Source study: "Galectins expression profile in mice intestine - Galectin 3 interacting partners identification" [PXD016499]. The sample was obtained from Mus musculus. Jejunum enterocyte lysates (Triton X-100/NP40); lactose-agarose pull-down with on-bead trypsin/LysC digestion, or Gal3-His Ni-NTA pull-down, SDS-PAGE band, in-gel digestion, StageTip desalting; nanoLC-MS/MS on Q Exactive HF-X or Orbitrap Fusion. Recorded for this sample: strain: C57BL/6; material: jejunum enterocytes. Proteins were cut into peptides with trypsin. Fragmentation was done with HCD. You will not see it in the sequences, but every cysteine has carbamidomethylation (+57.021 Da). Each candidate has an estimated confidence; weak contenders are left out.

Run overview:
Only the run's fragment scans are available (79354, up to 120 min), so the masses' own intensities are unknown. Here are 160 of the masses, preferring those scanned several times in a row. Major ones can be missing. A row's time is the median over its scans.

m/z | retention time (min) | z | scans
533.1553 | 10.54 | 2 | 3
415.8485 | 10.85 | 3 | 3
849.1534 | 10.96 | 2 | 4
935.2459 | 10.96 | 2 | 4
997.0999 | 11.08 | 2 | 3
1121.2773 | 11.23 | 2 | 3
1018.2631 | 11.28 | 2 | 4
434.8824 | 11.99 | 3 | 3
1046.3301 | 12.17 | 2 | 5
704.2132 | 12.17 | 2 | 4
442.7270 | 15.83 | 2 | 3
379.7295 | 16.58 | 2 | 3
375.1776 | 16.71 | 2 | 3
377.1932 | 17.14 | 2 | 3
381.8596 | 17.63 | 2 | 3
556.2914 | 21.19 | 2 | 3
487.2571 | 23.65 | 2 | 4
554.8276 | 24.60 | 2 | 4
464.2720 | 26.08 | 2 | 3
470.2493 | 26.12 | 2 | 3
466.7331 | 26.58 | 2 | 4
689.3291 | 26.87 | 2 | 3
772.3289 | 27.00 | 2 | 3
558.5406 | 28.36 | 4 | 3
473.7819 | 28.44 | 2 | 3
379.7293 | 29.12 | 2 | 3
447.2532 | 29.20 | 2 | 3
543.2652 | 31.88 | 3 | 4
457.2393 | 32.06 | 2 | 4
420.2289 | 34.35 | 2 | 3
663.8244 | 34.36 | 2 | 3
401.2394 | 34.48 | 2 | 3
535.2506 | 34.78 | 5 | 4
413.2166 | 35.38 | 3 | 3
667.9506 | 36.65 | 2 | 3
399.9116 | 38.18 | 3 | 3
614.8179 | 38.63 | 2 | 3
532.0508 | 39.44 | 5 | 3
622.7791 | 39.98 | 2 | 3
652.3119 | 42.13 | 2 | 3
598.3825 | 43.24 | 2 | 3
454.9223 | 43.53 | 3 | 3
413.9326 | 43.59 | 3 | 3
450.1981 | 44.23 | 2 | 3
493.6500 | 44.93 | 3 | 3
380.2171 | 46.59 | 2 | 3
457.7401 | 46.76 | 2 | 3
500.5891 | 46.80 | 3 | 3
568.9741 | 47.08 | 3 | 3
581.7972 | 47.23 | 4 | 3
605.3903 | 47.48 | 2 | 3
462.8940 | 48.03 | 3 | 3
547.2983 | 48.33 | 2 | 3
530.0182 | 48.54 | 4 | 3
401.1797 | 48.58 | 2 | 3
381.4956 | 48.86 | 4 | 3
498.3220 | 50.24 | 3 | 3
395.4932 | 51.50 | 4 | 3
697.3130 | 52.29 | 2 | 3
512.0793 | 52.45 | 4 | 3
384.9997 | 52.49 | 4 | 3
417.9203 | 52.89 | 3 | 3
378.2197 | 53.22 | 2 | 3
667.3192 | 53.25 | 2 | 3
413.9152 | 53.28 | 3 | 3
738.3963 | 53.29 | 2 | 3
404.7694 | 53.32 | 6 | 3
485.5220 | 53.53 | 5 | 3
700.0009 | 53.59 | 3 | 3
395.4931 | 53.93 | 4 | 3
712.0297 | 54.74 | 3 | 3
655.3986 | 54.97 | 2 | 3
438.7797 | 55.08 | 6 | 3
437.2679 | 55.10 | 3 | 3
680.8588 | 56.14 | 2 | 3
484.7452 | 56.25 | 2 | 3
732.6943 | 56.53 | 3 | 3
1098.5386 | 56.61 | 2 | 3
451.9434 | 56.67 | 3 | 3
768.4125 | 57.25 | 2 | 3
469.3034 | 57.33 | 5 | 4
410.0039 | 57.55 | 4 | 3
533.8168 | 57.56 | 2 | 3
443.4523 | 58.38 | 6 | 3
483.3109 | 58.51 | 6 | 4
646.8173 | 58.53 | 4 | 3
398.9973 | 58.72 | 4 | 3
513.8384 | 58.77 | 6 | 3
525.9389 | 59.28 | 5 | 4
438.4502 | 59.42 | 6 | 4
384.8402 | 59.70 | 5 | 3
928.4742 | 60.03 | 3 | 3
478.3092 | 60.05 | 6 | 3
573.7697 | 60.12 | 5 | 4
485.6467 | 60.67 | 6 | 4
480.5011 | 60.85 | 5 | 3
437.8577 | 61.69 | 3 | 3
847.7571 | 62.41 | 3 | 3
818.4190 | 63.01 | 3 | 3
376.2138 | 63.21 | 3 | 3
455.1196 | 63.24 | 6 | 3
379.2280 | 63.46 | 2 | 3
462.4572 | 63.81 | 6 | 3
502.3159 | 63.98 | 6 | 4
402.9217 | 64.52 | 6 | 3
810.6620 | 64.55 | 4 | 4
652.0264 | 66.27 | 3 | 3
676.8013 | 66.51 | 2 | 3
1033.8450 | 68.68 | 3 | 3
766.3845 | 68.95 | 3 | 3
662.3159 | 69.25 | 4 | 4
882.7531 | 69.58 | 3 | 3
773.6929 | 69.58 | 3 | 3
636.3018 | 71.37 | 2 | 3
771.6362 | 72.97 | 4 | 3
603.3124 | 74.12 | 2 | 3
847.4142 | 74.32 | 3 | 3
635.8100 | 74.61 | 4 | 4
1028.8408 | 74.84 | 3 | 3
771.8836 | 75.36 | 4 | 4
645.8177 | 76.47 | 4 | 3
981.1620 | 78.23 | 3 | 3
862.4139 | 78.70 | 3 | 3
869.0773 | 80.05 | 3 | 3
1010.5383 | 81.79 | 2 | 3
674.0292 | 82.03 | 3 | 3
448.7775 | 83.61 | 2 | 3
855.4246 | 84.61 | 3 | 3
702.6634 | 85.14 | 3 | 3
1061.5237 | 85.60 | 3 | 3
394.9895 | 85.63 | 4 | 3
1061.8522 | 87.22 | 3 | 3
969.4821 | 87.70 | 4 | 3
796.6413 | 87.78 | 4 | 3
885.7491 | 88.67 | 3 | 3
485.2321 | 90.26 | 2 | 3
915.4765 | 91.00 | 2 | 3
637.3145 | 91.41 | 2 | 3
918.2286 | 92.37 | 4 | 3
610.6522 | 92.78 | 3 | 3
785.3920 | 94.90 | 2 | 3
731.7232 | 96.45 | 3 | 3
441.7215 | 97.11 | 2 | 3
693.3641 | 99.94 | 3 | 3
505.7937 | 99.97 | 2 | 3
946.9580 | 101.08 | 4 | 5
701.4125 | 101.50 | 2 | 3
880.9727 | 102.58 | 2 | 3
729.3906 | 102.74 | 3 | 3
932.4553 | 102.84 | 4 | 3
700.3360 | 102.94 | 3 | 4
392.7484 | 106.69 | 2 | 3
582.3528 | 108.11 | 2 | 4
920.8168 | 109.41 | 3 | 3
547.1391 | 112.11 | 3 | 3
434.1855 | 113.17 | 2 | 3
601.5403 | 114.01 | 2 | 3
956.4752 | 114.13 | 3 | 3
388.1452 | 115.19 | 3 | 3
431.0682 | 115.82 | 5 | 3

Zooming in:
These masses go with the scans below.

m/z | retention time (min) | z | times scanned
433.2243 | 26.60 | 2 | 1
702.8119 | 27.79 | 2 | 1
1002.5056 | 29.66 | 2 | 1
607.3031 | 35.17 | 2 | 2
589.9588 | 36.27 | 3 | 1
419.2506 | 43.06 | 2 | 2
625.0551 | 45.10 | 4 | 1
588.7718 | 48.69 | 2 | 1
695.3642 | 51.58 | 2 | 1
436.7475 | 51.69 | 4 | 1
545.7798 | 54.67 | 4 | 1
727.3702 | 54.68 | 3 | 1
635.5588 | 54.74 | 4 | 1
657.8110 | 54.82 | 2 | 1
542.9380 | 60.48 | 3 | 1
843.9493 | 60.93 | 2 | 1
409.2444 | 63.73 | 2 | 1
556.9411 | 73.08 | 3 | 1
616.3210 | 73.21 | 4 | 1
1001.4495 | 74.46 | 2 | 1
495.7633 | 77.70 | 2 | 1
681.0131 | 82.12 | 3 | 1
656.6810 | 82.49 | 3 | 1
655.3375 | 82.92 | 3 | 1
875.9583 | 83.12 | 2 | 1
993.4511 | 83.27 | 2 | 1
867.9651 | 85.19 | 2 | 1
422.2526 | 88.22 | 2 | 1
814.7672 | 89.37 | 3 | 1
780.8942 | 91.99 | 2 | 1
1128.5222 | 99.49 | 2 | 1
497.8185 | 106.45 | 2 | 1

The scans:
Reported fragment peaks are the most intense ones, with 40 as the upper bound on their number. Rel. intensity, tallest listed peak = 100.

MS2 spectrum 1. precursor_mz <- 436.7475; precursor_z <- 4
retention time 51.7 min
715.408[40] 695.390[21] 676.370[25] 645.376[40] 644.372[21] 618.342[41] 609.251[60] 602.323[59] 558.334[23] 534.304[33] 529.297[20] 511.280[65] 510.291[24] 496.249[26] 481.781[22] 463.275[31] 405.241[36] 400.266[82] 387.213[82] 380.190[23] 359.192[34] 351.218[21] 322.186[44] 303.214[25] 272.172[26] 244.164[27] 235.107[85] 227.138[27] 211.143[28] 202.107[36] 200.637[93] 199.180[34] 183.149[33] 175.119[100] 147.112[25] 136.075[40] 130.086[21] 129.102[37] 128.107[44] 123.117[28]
Ranked matches:
- (pyro)-QGGLGPVNIPLISDPKR	fairly high
Peak assignments: 175.119: y1 | 200.637: y3++ | 400.266: y3 | 602.323: y5 | 715.408: y6 | 463.275: y8++ | 303.214: y2

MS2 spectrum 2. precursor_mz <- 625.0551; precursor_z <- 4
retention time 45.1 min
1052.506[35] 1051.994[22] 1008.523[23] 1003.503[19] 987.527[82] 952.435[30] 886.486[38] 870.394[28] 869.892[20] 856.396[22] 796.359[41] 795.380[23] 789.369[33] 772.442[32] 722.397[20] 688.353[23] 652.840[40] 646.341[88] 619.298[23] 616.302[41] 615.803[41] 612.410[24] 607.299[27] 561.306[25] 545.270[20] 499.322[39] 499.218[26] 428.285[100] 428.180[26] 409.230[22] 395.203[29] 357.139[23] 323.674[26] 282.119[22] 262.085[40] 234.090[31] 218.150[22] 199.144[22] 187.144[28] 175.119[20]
Ranked matches:
- LSGHPEFEAGNVHTDFIPQHHK	low
Peak assignments: 646.341: y5 | 796.359: b15++ | 395.203: b4 | 870.394: b16++ isotope | 323.674: y5++ | 795.380: y21+++ | 1051.994: y18++ | 282.119: internal SGH | 869.892: b16++ | 1003.503: y8-H2O

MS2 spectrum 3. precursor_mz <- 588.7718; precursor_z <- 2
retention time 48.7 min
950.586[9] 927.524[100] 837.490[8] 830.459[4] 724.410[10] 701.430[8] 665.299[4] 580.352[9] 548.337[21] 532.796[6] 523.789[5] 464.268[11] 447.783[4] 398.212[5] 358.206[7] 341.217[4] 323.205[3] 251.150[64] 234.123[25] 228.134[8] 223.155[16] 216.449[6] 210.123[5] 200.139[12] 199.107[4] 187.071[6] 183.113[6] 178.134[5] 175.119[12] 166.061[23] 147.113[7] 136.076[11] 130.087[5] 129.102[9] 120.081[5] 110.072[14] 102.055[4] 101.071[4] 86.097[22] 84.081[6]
Ranked matches:
- EPGEVCFPGGK	fairly high
Peak assignments: 129.102: y1-H2O | 358.206: y4 | 147.113: y1 | 84.081: immonium K-NH3 | 120.081: immonium F | 130.087: y1-NH3 | 102.055: a1 | 665.299: y6 | 199.107: a2
Probably co-isolated: QVIINLVNHK (2+), giving 228.134: b2 | 341.217: b3 | 398.212: y3 | 724.410: y6 | 837.490: y7

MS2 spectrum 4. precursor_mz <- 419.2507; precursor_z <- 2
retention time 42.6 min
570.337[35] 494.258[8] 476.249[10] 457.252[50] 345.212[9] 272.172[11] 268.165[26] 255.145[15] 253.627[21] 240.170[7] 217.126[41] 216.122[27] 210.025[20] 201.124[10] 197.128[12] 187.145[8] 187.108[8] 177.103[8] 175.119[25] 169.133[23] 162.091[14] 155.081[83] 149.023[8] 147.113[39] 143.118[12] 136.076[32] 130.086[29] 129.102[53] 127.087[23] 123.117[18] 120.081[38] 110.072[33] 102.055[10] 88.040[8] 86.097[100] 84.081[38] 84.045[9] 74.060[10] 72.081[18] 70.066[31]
Ranked matches:
- (+26)-AGLLGQPR	medium
Peak assignments: 86.097: immonium L/I | 155.081: b2 | 457.252: y4 | 570.337: y5 | 70.066: immonium P | 268.165: b3 | 175.119: y1 | 127.087: a2 | 255.145: y2-NH3 | 272.172: y2 | 84.045: immonium Q-NH3 | 240.170: a3

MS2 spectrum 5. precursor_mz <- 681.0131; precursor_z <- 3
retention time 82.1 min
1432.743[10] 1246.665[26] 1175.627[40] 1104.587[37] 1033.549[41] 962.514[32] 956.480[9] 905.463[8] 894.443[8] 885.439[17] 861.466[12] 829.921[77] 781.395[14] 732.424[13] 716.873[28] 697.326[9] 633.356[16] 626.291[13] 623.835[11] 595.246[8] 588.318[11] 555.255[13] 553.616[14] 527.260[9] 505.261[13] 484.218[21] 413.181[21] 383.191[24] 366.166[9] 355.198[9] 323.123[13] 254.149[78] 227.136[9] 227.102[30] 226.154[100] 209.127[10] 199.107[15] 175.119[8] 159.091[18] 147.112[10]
Ranked matches:
- (+26)-NLEPEWAAAATEVKEQTK	medium
Peak assignments: 226.154: a2 | 254.149: b2 | 829.921: y15++ | 1033.549: y9 | 1175.627: y11 | 1104.587: y10 | 962.514: y8 | 227.102: internal EP | 716.873: y13++ | 1246.665: y12 | 383.191: b3 | 413.181: internal PEW | 484.218: internal PEWA | 159.091: immonium W | 885.439: y16-H2O++ | 633.356: y5 | 199.107: internal EP-CO | 781.395: y14++ | 553.616: y15+++ | 555.255: internal PEWAA | 732.424: y6 | 626.291: internal PEWAAA | 505.261: y4 | 861.466: y7 | 588.318: y11++ | 623.835: y12++ | 147.112: y1 | 1432.743: y13 | 355.198: a3 | 366.166: b3-NH3 | 894.443: y16++

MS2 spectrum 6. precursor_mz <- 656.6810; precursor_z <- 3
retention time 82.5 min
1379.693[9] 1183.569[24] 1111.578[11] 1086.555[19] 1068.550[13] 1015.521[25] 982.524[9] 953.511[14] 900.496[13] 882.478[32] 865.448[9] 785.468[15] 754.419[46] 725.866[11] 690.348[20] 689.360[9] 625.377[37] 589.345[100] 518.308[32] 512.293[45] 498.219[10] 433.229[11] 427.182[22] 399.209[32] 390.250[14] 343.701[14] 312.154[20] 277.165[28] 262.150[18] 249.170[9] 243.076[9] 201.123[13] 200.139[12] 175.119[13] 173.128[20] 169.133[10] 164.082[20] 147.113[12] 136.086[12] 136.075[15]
Ranked matches:
- (+26)-HLLQAPVDDAQEILHSR	fairly high
Peak assignments: 589.345: b5 | 754.419: y6 | 512.293: y4 | 625.377: y5 | 399.209: y3 | 518.308: b4 | 882.478: y7 | 277.165: b2 | 1015.521: b9 | 1183.569: y10 | 427.182: internal PVDD | 312.154: internal PVD | 164.082: b1 | 690.348: y12++ | 1086.555: b10 | 262.150: y2 | 785.468: b7 | 343.701: b6++ | 390.250: b3 | 953.511: y8 | 900.496: b8 | 175.119: y1 | 1068.550: y9 | 136.086: a1 | 725.866: y13++ | 433.229: y7-NH3++ | 498.219: internal PVDDA | 865.448: y7-NH3 | 1379.693: y12 | 249.170: a2

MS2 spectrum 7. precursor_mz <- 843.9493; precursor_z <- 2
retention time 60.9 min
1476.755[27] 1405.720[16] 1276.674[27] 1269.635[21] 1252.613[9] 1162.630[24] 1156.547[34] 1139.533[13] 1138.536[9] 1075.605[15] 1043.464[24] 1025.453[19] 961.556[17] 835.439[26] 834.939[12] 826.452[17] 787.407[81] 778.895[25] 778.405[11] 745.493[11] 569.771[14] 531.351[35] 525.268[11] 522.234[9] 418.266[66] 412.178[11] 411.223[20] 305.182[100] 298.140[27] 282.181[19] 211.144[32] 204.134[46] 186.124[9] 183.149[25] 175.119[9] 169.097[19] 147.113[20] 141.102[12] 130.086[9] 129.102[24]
Ranked matches:
- LPAENSNSETIIITGK	high
Peak assignments: 305.182: y3 | 787.407: y15++ | 418.266: y4 | 204.134: y2 | 531.351: y5 | 1156.547: b11 | 211.144: b2 | 1476.755: y14 | 298.140: internal PAE | 1276.674: y12 | 835.439: precursor-NH3++ | 183.149: a2 | 778.895: y15-NH3++ | 129.102: y1-H2O | 1043.464: b10 | 1162.630: y11 | 1269.635: b12 | 147.113: y1 | 411.223: b4 | 1025.453: b10-H2O | 169.097: internal PA | 282.181: b3 | 961.556: y9 | 1405.720: y13 | 1075.605: y10 | 834.939: precursor-H2O++ | 141.102: internal PA-CO | 525.268: b5 | 778.405: y15-H2O++ | 186.124: y2-H2O | 130.086: y1-NH3 | 1138.536: b11-H2O | 1252.613: b12-NH3

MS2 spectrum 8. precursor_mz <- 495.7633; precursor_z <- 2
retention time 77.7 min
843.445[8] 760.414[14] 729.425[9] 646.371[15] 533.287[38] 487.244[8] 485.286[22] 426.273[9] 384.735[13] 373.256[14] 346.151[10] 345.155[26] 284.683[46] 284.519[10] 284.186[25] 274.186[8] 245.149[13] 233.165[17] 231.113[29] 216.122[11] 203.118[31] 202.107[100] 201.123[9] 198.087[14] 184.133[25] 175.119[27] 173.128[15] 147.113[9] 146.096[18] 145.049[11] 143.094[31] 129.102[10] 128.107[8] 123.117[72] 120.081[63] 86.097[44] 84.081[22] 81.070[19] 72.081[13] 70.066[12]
Ranked matches:
- (+26)-FGNICVVR	medium
Peak assignments: 120.081: immonium F | 86.097: immonium L/I | 533.287: y4 | 203.118: a2 | 231.113: b2 | 175.119: y1 | 345.155: b3 | 146.096: a1 | 646.371: y5 | 760.414: y6 | 373.256: y3 | 72.081: immonium V | 274.186: y2

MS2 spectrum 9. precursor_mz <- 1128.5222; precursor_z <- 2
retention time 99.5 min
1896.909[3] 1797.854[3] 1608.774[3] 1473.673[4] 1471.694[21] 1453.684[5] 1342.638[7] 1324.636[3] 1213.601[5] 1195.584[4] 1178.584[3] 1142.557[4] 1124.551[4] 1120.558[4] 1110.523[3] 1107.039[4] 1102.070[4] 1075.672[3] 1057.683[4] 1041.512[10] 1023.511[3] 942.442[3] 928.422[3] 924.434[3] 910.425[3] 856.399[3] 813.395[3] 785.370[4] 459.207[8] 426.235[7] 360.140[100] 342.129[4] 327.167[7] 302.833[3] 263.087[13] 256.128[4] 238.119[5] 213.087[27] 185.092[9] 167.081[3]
Ranked matches:
- LGLGIDEDEVTAEEPSAAVPDE	fairly high
Peak assignments: 360.140: y3 | 213.087: internal PD | 1471.694: b14 | 263.087: y2 | 1041.512: b10 | 185.092: internal PS | 459.207: y4 | 426.235: internal PSAAV | 1342.638: b13 | 327.167: internal PSAA | 238.119: internal PSA-H2O | 1453.684: b14-H2O | 1213.601: b12 | 1124.551: b11-H2O | 785.370: y8 | 1195.584: b12-H2O | 1142.557: b11 | 342.129: y3-H2O | 256.128: internal PSA | 167.081: internal PS-H2O | 1023.511: b10-H2O | 942.442: b9 | 1797.854: b18 | 1324.636: b13-H2O | 924.434: b9-H2O | 813.395: b8 | 1896.909: b19

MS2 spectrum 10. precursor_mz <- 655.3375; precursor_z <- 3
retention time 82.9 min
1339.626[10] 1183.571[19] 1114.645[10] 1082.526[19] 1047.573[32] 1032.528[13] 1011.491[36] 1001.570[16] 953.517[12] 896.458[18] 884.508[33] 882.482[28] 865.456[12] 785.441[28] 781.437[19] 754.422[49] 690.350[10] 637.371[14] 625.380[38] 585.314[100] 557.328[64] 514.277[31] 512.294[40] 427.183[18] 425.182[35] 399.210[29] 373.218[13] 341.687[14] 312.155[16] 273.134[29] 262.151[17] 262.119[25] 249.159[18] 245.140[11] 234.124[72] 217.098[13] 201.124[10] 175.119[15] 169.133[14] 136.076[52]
Ranked matches: unassigned

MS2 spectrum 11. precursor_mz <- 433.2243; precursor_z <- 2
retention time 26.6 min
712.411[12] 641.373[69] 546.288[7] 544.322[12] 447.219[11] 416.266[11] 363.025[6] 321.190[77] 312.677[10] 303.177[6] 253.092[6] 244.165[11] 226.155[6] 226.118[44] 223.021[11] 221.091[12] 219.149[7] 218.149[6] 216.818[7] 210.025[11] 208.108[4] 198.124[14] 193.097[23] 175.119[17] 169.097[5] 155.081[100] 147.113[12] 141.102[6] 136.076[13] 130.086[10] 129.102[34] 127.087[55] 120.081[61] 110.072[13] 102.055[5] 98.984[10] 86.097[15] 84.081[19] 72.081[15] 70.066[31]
Ranked matches:
- GYVVGGDAK	fairly high
Peak assignments: 129.102: y1-H2O | 193.097: a2 | 84.081: immonium K-NH3 | 72.081: immonium V | 136.076: immonium Y | 221.091: b2 | 147.113: y1 | 447.219: y5 | 130.086: y1-NH3 | 546.288: y6 | 218.149: y2

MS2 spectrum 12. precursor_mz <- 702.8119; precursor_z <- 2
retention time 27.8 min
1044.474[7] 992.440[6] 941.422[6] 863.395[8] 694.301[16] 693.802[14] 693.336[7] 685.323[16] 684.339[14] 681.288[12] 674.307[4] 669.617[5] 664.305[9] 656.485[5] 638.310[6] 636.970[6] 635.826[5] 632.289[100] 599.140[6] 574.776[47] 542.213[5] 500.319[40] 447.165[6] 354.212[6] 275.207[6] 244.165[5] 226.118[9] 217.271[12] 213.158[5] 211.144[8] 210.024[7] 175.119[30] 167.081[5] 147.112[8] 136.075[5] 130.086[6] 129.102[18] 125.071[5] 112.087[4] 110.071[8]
Ranked matches:
- (+26)-DDREAQSICER	medium
Peak assignments: 632.289: y10++ | 574.776: y9++ | 175.119: y1 | 694.301: precursor-NH3++ | 693.802: precursor-H2O++ | 664.305: y5 | 863.395: y7 | 941.422: b8 | 447.165: y3-NH3 | 992.440: y8 | 542.213: b4 | 112.087: immonium R-NH3

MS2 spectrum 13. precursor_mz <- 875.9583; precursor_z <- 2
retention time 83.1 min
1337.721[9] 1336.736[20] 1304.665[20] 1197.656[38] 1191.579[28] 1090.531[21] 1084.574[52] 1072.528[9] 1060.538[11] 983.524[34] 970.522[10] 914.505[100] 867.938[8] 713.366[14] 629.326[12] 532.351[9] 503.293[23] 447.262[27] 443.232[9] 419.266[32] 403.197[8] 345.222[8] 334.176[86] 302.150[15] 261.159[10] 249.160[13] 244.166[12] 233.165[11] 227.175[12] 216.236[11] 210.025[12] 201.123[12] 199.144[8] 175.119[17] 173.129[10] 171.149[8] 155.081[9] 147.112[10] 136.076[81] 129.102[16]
Ranked matches:
- LGYILTCP(ox)SNLGTGLR	very low
Peak assignments: 334.176: b3 | 136.076: immonium Y | 419.266: a4 | 1191.579: y11 | 447.262: b4 | 503.293: y5 | 1090.531: y10 | 1304.665: y12 | 175.119: y1 | 1072.528: y10-H2O | 345.222: y3

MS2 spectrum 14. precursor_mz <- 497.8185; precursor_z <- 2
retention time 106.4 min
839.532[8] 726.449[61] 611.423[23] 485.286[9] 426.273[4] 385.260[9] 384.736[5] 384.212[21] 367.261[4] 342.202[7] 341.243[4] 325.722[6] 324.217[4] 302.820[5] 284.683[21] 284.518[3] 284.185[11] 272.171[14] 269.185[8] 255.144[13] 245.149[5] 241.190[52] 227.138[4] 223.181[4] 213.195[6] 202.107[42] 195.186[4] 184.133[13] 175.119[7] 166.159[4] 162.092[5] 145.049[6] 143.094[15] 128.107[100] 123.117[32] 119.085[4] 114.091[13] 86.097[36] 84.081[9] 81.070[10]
Ranked matches:
- (ac)-IIDLIIPR	fairly high
Peak assignments: 128.107: a1 | 726.449: y6 | 241.190: a2 | 86.097: immonium L/I | 611.423: y5 | 384.212: b3 | 272.171: y2 | 255.144: y2-NH3 | 269.185: b2 | 839.532: y7 | 175.119: y1 | 342.202: internal IDL

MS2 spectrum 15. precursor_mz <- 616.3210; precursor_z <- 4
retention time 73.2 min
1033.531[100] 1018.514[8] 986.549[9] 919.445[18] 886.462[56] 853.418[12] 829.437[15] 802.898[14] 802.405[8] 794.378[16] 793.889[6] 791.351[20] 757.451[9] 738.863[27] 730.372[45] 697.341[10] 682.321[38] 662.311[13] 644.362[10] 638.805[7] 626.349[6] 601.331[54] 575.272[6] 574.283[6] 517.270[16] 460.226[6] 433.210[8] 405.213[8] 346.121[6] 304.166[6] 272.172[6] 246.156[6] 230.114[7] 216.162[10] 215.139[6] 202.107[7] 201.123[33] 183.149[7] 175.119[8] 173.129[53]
Ranked matches:
- VKEISSLTQLSEEVKESAEEAR	high
Peak assignments: 682.321: y12++ | 738.863: y13++ | 791.351: y7 | 919.445: y8 | 794.378: y14-NH3++ | 802.898: y14++ | 662.311: y6 | 853.418: y15++ | 644.362: b6 | 757.451: b7 | 986.549: b9 | 175.119: y1 | 1018.514: y9 | 638.805: y11++ | 246.156: y2 | 575.272: y5 | 793.889: y14-H2O++ | 460.226: y8++ | 574.283: y10++ | 626.349: b6-H2O

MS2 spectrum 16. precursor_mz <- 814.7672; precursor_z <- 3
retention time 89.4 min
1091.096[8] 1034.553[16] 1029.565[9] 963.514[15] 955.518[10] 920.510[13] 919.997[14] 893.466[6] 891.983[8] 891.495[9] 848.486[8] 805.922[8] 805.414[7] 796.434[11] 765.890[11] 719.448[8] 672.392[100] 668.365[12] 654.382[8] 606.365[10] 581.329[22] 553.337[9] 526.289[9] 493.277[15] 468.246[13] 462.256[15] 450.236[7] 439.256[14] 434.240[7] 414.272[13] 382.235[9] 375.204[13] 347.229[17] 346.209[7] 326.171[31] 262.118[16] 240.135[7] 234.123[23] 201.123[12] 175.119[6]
Ranked matches:
- NFISAAGPLTNDLVHNLNHPLGK	fairly high
Peak assignments: 234.123: a2 | 262.118: b2 | 1034.553: y20++ | 919.997: y17++ | 414.272: y4 | 375.204: b3 | 955.518: y18++ | 1029.565: y9 | 891.495: y16++ | 1091.096: y21++

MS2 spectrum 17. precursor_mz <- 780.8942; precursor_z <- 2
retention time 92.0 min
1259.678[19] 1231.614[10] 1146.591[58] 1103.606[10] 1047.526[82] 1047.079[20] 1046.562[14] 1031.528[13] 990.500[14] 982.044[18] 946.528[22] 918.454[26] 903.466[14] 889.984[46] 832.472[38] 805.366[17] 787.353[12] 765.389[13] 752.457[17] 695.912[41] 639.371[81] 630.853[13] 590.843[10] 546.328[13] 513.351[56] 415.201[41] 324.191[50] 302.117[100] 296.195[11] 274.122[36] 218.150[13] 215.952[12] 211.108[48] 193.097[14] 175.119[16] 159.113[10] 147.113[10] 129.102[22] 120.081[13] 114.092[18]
Ranked matches:
- (ac)-VCIVGSGNWGSAIAK	fairly high
Peak assignments: 302.117: b2 | 1047.526: y11 | 1146.591: y12 | 415.201: b3 | 274.122: a2 | 129.102: y1-H2O | 1259.678: y13 | 114.092: a1 | 903.466: y9 | 990.500: y10 | 218.150: y2 | 546.328: y6 | 147.113: y1

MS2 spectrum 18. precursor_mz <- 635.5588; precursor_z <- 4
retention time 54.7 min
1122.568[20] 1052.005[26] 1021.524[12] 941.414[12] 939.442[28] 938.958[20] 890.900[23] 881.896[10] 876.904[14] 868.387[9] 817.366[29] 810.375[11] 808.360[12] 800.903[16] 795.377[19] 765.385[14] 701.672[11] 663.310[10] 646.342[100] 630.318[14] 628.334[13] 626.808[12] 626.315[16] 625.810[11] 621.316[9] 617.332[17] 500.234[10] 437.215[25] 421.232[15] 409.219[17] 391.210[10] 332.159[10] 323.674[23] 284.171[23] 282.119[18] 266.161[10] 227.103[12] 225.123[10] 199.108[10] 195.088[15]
Ranked matches:
- (ac)-LSGHPEFEAGNVHTDFIPQHHK	fairly high
Peak assignments: 646.342: y5 | 817.366: b15++ | 1052.005: y18++ | 437.215: b4 | 890.900: b16++ | 284.171: y2 | 323.674: y5++ | 1122.568: y9 | 938.958: y16++ | 795.377: y21+++ | 282.119: internal SGH | 409.219: a4 | 800.903: y14++ | 421.232: y3 | 195.088: internal GH | 765.385: y13++ | 630.318: y10++ | 1021.524: y8 | 227.103: internal PE | 808.360: b15-H2O++ | 810.375: b7 | 701.672: y18+++ | 266.161: y2-H2O | 881.896: b16-H2O++ | 199.108: internal PE-CO | 225.123: b2-H2O | 500.234: internal PQHH | 663.310: b6 | 332.159: b6++ | 621.316: y10-H2O++

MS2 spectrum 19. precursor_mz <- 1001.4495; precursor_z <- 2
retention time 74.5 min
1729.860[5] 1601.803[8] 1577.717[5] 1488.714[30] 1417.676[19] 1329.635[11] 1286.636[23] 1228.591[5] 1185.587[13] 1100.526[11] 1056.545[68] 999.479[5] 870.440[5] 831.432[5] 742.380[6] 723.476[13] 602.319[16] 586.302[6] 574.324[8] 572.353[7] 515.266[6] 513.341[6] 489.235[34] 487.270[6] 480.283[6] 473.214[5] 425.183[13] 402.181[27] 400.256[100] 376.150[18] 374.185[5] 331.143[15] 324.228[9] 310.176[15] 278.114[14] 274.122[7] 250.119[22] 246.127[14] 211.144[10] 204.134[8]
Ranked matches:
- NYFTM(ox)TQTEQFDAVYK	high
Peak assignments: 250.119: a2 | 310.176: y2 | 278.114: b2 | 425.183: b3 | 1100.526: y9 | 1329.635: y11 | 742.380: y6 | 480.283: y4 | 1577.717: y13 | 999.479: y8 | 1228.591: y10 | 870.440: y7
Probably co-isolated: CIGAIAMTEPGAGSDLQGVR (2+), giving 274.122: b2 | 331.143: b3 | 402.181: b4 | 515.266: b5 | 572.353: y5 | 586.302: b6 | 831.432: y8 | 1056.545: y11 | 1185.587: y12 | 1286.636: y13 | 1417.676: y14 | 1488.714: y15 | 1601.803: y16 | 1729.860: y18

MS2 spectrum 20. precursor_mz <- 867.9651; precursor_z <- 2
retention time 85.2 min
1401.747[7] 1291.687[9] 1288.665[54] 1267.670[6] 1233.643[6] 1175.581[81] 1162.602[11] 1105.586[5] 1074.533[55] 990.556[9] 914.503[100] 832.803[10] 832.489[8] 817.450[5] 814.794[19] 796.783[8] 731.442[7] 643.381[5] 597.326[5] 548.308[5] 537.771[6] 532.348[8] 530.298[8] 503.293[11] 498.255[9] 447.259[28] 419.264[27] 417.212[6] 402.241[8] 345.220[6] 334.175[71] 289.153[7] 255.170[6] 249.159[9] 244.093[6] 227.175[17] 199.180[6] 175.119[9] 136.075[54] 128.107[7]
Ranked matches:
- LGYILTCPSNLGTGLR	high
Peak assignments: 914.503: y9 | 1175.581: y11 | 334.175: b3 | 1074.533: y10 | 136.075: immonium Y | 1288.665: y12 | 447.259: b4 | 419.264: a4 | 227.175: internal IL | 503.293: y5 | 175.119: y1 | 1401.747: y13 | 345.220: y3 | 199.180: internal IL-CO | 537.771: y10++ | 817.450: y8 | 643.381: b6-H2O

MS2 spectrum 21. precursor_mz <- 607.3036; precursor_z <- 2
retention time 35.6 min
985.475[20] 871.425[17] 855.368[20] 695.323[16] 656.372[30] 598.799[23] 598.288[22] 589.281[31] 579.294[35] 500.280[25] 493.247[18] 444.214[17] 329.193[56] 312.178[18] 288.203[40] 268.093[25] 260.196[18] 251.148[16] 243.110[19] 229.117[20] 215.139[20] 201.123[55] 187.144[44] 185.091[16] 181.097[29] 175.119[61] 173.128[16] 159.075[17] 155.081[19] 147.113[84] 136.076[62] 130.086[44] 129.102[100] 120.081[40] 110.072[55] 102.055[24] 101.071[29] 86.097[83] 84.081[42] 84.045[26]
Ranked matches:
- DLNSHNCLIK	fairly high
Peak assignments: 129.102: y1-H2O | 147.113: y1 | 86.097: immonium L/I | 110.072: immonium H | 201.123: a2 | 130.086: y1-NH3 | 84.081: immonium K-NH3 | 598.288: precursor-H2O++ | 985.475: y8 | 229.117: b2 | 493.247: y8++ | 260.196: y2

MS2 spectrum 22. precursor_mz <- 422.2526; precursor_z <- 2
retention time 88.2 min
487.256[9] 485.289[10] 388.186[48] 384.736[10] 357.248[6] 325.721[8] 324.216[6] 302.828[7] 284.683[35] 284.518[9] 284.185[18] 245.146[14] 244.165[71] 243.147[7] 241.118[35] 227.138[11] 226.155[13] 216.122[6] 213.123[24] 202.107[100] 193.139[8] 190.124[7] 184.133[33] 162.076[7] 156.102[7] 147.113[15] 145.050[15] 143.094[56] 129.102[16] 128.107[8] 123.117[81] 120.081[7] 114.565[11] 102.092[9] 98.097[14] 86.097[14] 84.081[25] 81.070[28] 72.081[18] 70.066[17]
Ranked matches:
- (+26)-VDFVIPK	fairly high
Peak assignments: 244.165: y2 | 388.186: b3 | 241.118: b2 | 84.081: immonium K-NH3 | 213.123: a2 | 72.081: immonium V | 70.066: immonium P | 129.102: y1-H2O | 147.113: y1 | 86.097: immonium L/I | 98.097: a1 | 226.155: y2-H2O | 227.138: y2-NH3 | 487.256: b4 | 120.081: immonium F | 357.248: y3

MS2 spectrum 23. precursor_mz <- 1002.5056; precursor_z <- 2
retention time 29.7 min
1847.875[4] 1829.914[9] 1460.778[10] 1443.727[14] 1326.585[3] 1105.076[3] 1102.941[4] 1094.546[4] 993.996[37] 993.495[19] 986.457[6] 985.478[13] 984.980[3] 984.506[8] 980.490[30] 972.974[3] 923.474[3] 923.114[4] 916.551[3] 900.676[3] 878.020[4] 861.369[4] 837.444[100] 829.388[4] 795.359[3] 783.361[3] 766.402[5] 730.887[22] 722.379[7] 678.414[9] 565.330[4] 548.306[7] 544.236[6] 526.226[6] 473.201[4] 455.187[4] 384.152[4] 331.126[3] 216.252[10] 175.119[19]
Ranked matches:
- TGGDAAAPGAAGTQAELPHRR	fairly high
Peak assignments: 837.444: y17++ | 993.996: precursor-NH3++ | 730.887: y14++ | 175.119: y1 | 993.495: precursor-H2O++ | 1443.727: y14-NH3 | 1460.778: y14 | 678.414: y5 | 1829.914: b20 | 722.379: y14-NH3++ | 548.306: y4-NH3 | 526.226: b7-H2O | 544.236: b7 | 766.402: y15++ | 473.201: b6 | 565.330: y4 | 384.152: b5-H2O | 455.187: b6-H2O | 923.474: y19++ | 331.126: b4 | 1326.585: b16

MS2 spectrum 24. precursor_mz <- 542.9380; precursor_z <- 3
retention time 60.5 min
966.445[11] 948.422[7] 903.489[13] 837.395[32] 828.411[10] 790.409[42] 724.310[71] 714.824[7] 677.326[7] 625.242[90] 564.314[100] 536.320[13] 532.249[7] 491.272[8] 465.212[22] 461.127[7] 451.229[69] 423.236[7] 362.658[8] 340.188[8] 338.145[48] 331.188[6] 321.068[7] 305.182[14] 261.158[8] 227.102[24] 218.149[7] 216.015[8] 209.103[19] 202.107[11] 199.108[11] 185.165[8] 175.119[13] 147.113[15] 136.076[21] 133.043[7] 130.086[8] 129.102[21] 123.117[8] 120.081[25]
Ranked matches:
- AHEILPELVCCSAK	high
Peak assignments: 564.314: b5 | 625.242: y5 | 724.310: y6 | 451.229: b4 | 338.145: b3 | 790.409: b7 | 837.395: y7 | 227.102: internal PE | 465.212: y4 | 129.102: y1-H2O | 209.103: b2 | 147.113: y1 | 305.182: y3 | 903.489: b8 | 536.320: a5 | 199.108: internal PE-CO | 966.445: y8 | 362.658: y6++ | 130.086: y1-NH3 | 340.188: internal LPE | 532.249: y9++ | 423.236: a4 | 133.043: immonium C(cam) | 321.068: internal CC | 218.149: y2 | 948.422: y8-H2O | 331.188: b6++

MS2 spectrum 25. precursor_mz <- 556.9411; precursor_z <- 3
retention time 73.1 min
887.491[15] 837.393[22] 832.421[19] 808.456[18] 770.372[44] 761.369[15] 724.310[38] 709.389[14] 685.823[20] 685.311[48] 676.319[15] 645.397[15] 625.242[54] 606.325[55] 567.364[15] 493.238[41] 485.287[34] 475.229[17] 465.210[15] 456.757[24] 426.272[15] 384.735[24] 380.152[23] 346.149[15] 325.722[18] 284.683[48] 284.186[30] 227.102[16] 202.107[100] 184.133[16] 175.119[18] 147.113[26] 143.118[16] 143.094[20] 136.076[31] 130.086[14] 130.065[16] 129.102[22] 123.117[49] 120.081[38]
Compared with scan 24, the neutral mass is about 42.01 Da heavier. Recurring here: scan 24's y1, y4, y5, y6 and y7. Moved by the same mass: that scan's b3 to 380.152, b4 to 493.238, b5 to 606.325, b7 to 832.421.
Ranked matches:
- (ac)-AHEILPELVCCSAK	fairly high
Peak assignments: 606.325: b5 | 625.242: y5 | 493.238: b4 | 724.310: y6 | 147.113: y1 | 380.152: b3 | 837.393: y7 | 129.102: y1-H2O | 832.421: b7 | 475.229: b4-H2O | 465.210: y4 | 130.086: y1-NH3

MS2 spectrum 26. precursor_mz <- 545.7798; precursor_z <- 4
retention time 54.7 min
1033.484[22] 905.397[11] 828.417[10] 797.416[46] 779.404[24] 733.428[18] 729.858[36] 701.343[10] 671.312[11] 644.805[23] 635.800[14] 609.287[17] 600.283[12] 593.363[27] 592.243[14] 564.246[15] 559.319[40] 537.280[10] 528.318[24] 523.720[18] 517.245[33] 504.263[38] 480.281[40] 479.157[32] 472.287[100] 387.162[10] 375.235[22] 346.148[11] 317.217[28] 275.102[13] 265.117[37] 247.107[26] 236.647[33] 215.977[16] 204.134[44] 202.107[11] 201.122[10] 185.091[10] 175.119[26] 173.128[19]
Ranked matches:
- TVEHGFPHQPSALGYSPSLR	high
Peak assignments: 472.287: y4 | 559.319: y5 | 729.858: b14++ | 517.245: b9++ | 236.647: y4++ | 175.119: y1 | 779.404: y7 | 644.805: b12++ | 1033.484: b9 | 375.235: y3 | 173.128: a2 | 609.287: b11++ | 635.800: b12-H2O++ | 600.283: b11-H2O++ | 671.312: b6 | 201.122: b2 | 701.343: b13++ | 185.091: internal PS

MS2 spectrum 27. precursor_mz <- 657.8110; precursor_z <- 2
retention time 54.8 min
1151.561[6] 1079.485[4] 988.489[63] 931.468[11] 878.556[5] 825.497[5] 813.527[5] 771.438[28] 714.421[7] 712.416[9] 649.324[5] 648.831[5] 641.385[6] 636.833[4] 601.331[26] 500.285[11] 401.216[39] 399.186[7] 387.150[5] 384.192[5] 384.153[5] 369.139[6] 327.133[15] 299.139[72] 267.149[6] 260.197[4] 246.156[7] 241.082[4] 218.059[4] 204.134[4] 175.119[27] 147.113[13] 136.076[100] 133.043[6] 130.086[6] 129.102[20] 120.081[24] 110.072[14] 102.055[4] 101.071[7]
Ranked matches:
- YYGCGLTVPER	high
Peak assignments: 136.076: immonium Y | 299.139: a2 | 988.489: y9 | 401.216: y3 | 771.438: y7 | 175.119: y1 | 601.331: y5 | 327.133: b2 | 931.468: y8 | 500.285: y4 | 714.421: y6 | 1151.561: y10 | 133.043: immonium C(cam) | 384.153: b3 | 384.192: y3-NH3 | 102.055: immonium E | 218.059: internal GC

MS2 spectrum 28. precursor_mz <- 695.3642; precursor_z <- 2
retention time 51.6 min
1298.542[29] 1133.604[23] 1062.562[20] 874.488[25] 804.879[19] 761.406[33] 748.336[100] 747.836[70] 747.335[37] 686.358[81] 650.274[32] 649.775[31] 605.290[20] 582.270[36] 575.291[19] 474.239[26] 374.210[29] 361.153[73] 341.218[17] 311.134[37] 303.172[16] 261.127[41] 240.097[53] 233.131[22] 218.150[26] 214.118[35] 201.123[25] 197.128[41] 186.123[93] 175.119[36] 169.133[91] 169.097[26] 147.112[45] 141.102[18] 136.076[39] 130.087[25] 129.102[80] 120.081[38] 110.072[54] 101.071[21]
Ranked matches:
- QQASTLSDIEVAK	high
Peak assignments: 686.358: precursor-H2O++ | 129.102: y1-H2O | 240.097: b2-NH3 | 147.112: y1 | 311.134: b3-NH3 | 761.406: y7 | 218.150: y2 | 130.087: y1-NH3 | 201.123: y2-NH3 | 874.488: y8 | 1133.604: y11 | 101.071: a1 | 1062.562: y10

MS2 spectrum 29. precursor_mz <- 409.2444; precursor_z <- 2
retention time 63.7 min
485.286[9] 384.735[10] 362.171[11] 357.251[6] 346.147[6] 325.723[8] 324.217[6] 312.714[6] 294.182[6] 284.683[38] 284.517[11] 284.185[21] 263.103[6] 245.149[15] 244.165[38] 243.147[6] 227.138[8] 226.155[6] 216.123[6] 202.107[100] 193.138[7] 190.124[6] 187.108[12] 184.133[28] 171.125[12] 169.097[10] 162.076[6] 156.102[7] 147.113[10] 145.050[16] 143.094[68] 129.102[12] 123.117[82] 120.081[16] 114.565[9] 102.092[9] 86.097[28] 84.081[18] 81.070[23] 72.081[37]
Against scan 22, the neutral mass is about 26.02 Da lighter. Shared peaks include scan 22's y1, y2 and y3. Shifted by that mass: that scan's b3 to 362.171.
Ranked matches:
- VDFVIPK	fairly high
Peak assignments: 244.165: y2 | 72.081: immonium V | 86.097: immonium L/I | 84.081: immonium K-NH3 | 120.081: immonium F | 129.102: y1-H2O | 187.108: a2 | 362.171: b3 | 147.113: y1 | 227.138: y2-NH3 | 226.155: y2-H2O | 357.251: y3

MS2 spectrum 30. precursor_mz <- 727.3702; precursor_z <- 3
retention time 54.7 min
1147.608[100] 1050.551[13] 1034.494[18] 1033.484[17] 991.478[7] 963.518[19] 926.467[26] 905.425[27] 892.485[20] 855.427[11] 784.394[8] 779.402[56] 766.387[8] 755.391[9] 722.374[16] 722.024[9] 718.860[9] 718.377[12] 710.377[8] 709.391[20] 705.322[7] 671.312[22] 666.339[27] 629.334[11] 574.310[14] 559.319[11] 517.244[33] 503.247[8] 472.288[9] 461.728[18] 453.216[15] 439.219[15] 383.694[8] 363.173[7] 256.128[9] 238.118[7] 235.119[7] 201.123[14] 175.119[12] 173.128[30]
Same neutral mass as scan 26, at another charge and at about the same time. Recurring here: that scan's b2, b6, b9, b9++, y1, y4, y5 and y7.
Ranked matches:
- TVEHGFPHQPSALGYSPSLR	high
Peak assignments: 1147.608: y11 | 779.402: y7 | 517.244: b9++ | 173.128: a2 | 905.425: b8 | 671.312: b6 | 892.485: y8 | 963.518: y9 | 1034.494: b9 isotope | 1033.484: b9 | 722.374: y6 | 453.216: b8++ | 574.310: y11++ | 201.123: b2 | 1050.551: y10 | 175.119: y1 | 629.334: y12-H2O++ | 559.319: y5 | 256.128: internal PSA | 472.288: y4 | 755.391: y14++ | 235.119: internal PH | 238.118: internal PSA-H2O

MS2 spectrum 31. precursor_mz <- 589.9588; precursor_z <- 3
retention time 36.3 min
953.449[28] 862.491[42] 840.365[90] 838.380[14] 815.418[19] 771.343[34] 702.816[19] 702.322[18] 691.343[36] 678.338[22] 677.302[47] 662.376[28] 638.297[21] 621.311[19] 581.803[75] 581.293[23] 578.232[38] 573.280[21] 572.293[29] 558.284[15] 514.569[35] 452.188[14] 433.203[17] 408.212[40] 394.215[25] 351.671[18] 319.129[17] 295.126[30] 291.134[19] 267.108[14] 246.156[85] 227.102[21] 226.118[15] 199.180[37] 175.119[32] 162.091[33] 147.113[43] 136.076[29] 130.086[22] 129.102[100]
Ranked matches:
- LIHEGGAHIYVCGDAR	high
Peak assignments: 840.365: y7 | 246.156: y2 | 677.302: y6 | 408.212: b8++ | 578.232: y5 | 199.180: a2 | 514.569: y14+++ | 771.343: y14++ | 175.119: y1 | 136.076: immonium Y | 953.449: y8 | 638.297: y12++ | 815.418: b8 | 702.816: y13++ | 267.108: internal HE

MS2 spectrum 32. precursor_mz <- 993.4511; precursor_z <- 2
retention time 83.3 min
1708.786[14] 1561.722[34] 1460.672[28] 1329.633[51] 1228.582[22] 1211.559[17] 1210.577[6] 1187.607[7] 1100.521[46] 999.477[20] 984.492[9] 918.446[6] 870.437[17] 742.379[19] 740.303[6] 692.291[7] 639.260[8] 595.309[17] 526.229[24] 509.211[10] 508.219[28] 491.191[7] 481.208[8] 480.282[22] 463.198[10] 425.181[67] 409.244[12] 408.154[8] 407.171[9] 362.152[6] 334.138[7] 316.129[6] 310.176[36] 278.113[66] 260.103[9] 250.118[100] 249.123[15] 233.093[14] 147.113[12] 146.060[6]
Relative to scan 19, the neutral mass is about 16.00 Da lighter. The peaks in common include scan 19's y2, y4, y6, y7, y8, y9, y10 and y11. Shifted by that mass: that scan's y13 to 1561.722.
Ranked matches:
- NYFTMTQTEQFDAVYK	high
Peak assignments: 250.118: a2 | 425.181: b3 | 278.113: b2 | 1329.633: y11 | 1100.521: y9 | 310.176: y2 | 1561.722: y13 | 508.219: b4-H2O | 1460.672: y12 | 526.229: b4 | 1228.582: y10 | 480.282: y4 | 999.477: y8 | 742.379: y6 | 870.437: y7 | 1211.559: y10-NH3 | 595.309: y5 | 249.123: internal FT | 1708.786: y14 | 233.093: internal TM | 409.244: y3 | 147.113: y1 | 260.103: b2-H2O | 407.171: b3-H2O | 639.260: b5-H2O | 408.154: b3-NH3 | 481.208: internal FTMT | 334.138: internal FDA | 1210.577: y10-H2O | 740.303: b6-H2O

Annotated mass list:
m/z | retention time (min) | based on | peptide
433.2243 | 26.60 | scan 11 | GYVVGGDAK
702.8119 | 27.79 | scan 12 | (+26)-DDREAQSICER (uncertain)
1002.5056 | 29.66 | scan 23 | TGGDAAAPGAAGTQAELPHRR
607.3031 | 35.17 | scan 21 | DLNSHNCLIK
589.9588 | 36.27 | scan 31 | LIHEGGAHIYVCGDAR
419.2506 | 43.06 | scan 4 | (+26)-AGLLGQPR (uncertain)
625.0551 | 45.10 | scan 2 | LSGHPEFEAGNVHTDFIPQHHK (uncertain)
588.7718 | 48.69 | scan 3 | EPGEVCFPGGK
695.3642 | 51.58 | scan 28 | QQASTLSDIEVAK
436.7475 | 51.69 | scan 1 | (pyro)-QGGLGPVNIPLISDPKR
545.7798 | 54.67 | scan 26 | TVEHGFPHQPSALGYSPSLR
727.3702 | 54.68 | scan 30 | TVEHGFPHQPSALGYSPSLR
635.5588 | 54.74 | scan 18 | (ac)-LSGHPEFEAGNVHTDFIPQHHK
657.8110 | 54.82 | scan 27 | YYGCGLTVPER
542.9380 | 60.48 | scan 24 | AHEILPELVCCSAK
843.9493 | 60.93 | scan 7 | LPAENSNSETIIITGK
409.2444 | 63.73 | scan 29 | VDFVIPK
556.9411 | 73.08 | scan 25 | (ac)-AHEILPELVCCSAK
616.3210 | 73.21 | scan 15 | VKEISSLTQLSEEVKESAEEAR
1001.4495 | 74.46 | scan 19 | NYFTM(ox)TQTEQFDAVYK
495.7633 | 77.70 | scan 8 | (+26)-FGNICVVR (uncertain)
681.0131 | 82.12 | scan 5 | (+26)-NLEPEWAAAATEVKEQTK (uncertain)
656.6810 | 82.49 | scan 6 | (+26)-HLLQAPVDDAQEILHSR
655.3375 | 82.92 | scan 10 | not assigned
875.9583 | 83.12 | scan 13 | LGYILTCP(ox)SNLGTGLR (only a guess)
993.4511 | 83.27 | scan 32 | NYFTMTQTEQFDAVYK
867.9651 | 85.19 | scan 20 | LGYILTCPSNLGTGLR
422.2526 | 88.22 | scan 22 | (+26)-VDFVIPK
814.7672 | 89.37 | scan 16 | NFISAAGPLTNDLVHNLNHPLGK
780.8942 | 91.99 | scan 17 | (ac)-VCIVGSGNWGSAIAK
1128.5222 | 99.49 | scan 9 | LGLGIDEDEVTAEEPSAAVPDE
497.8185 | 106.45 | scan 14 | (ac)-IIDLIIPR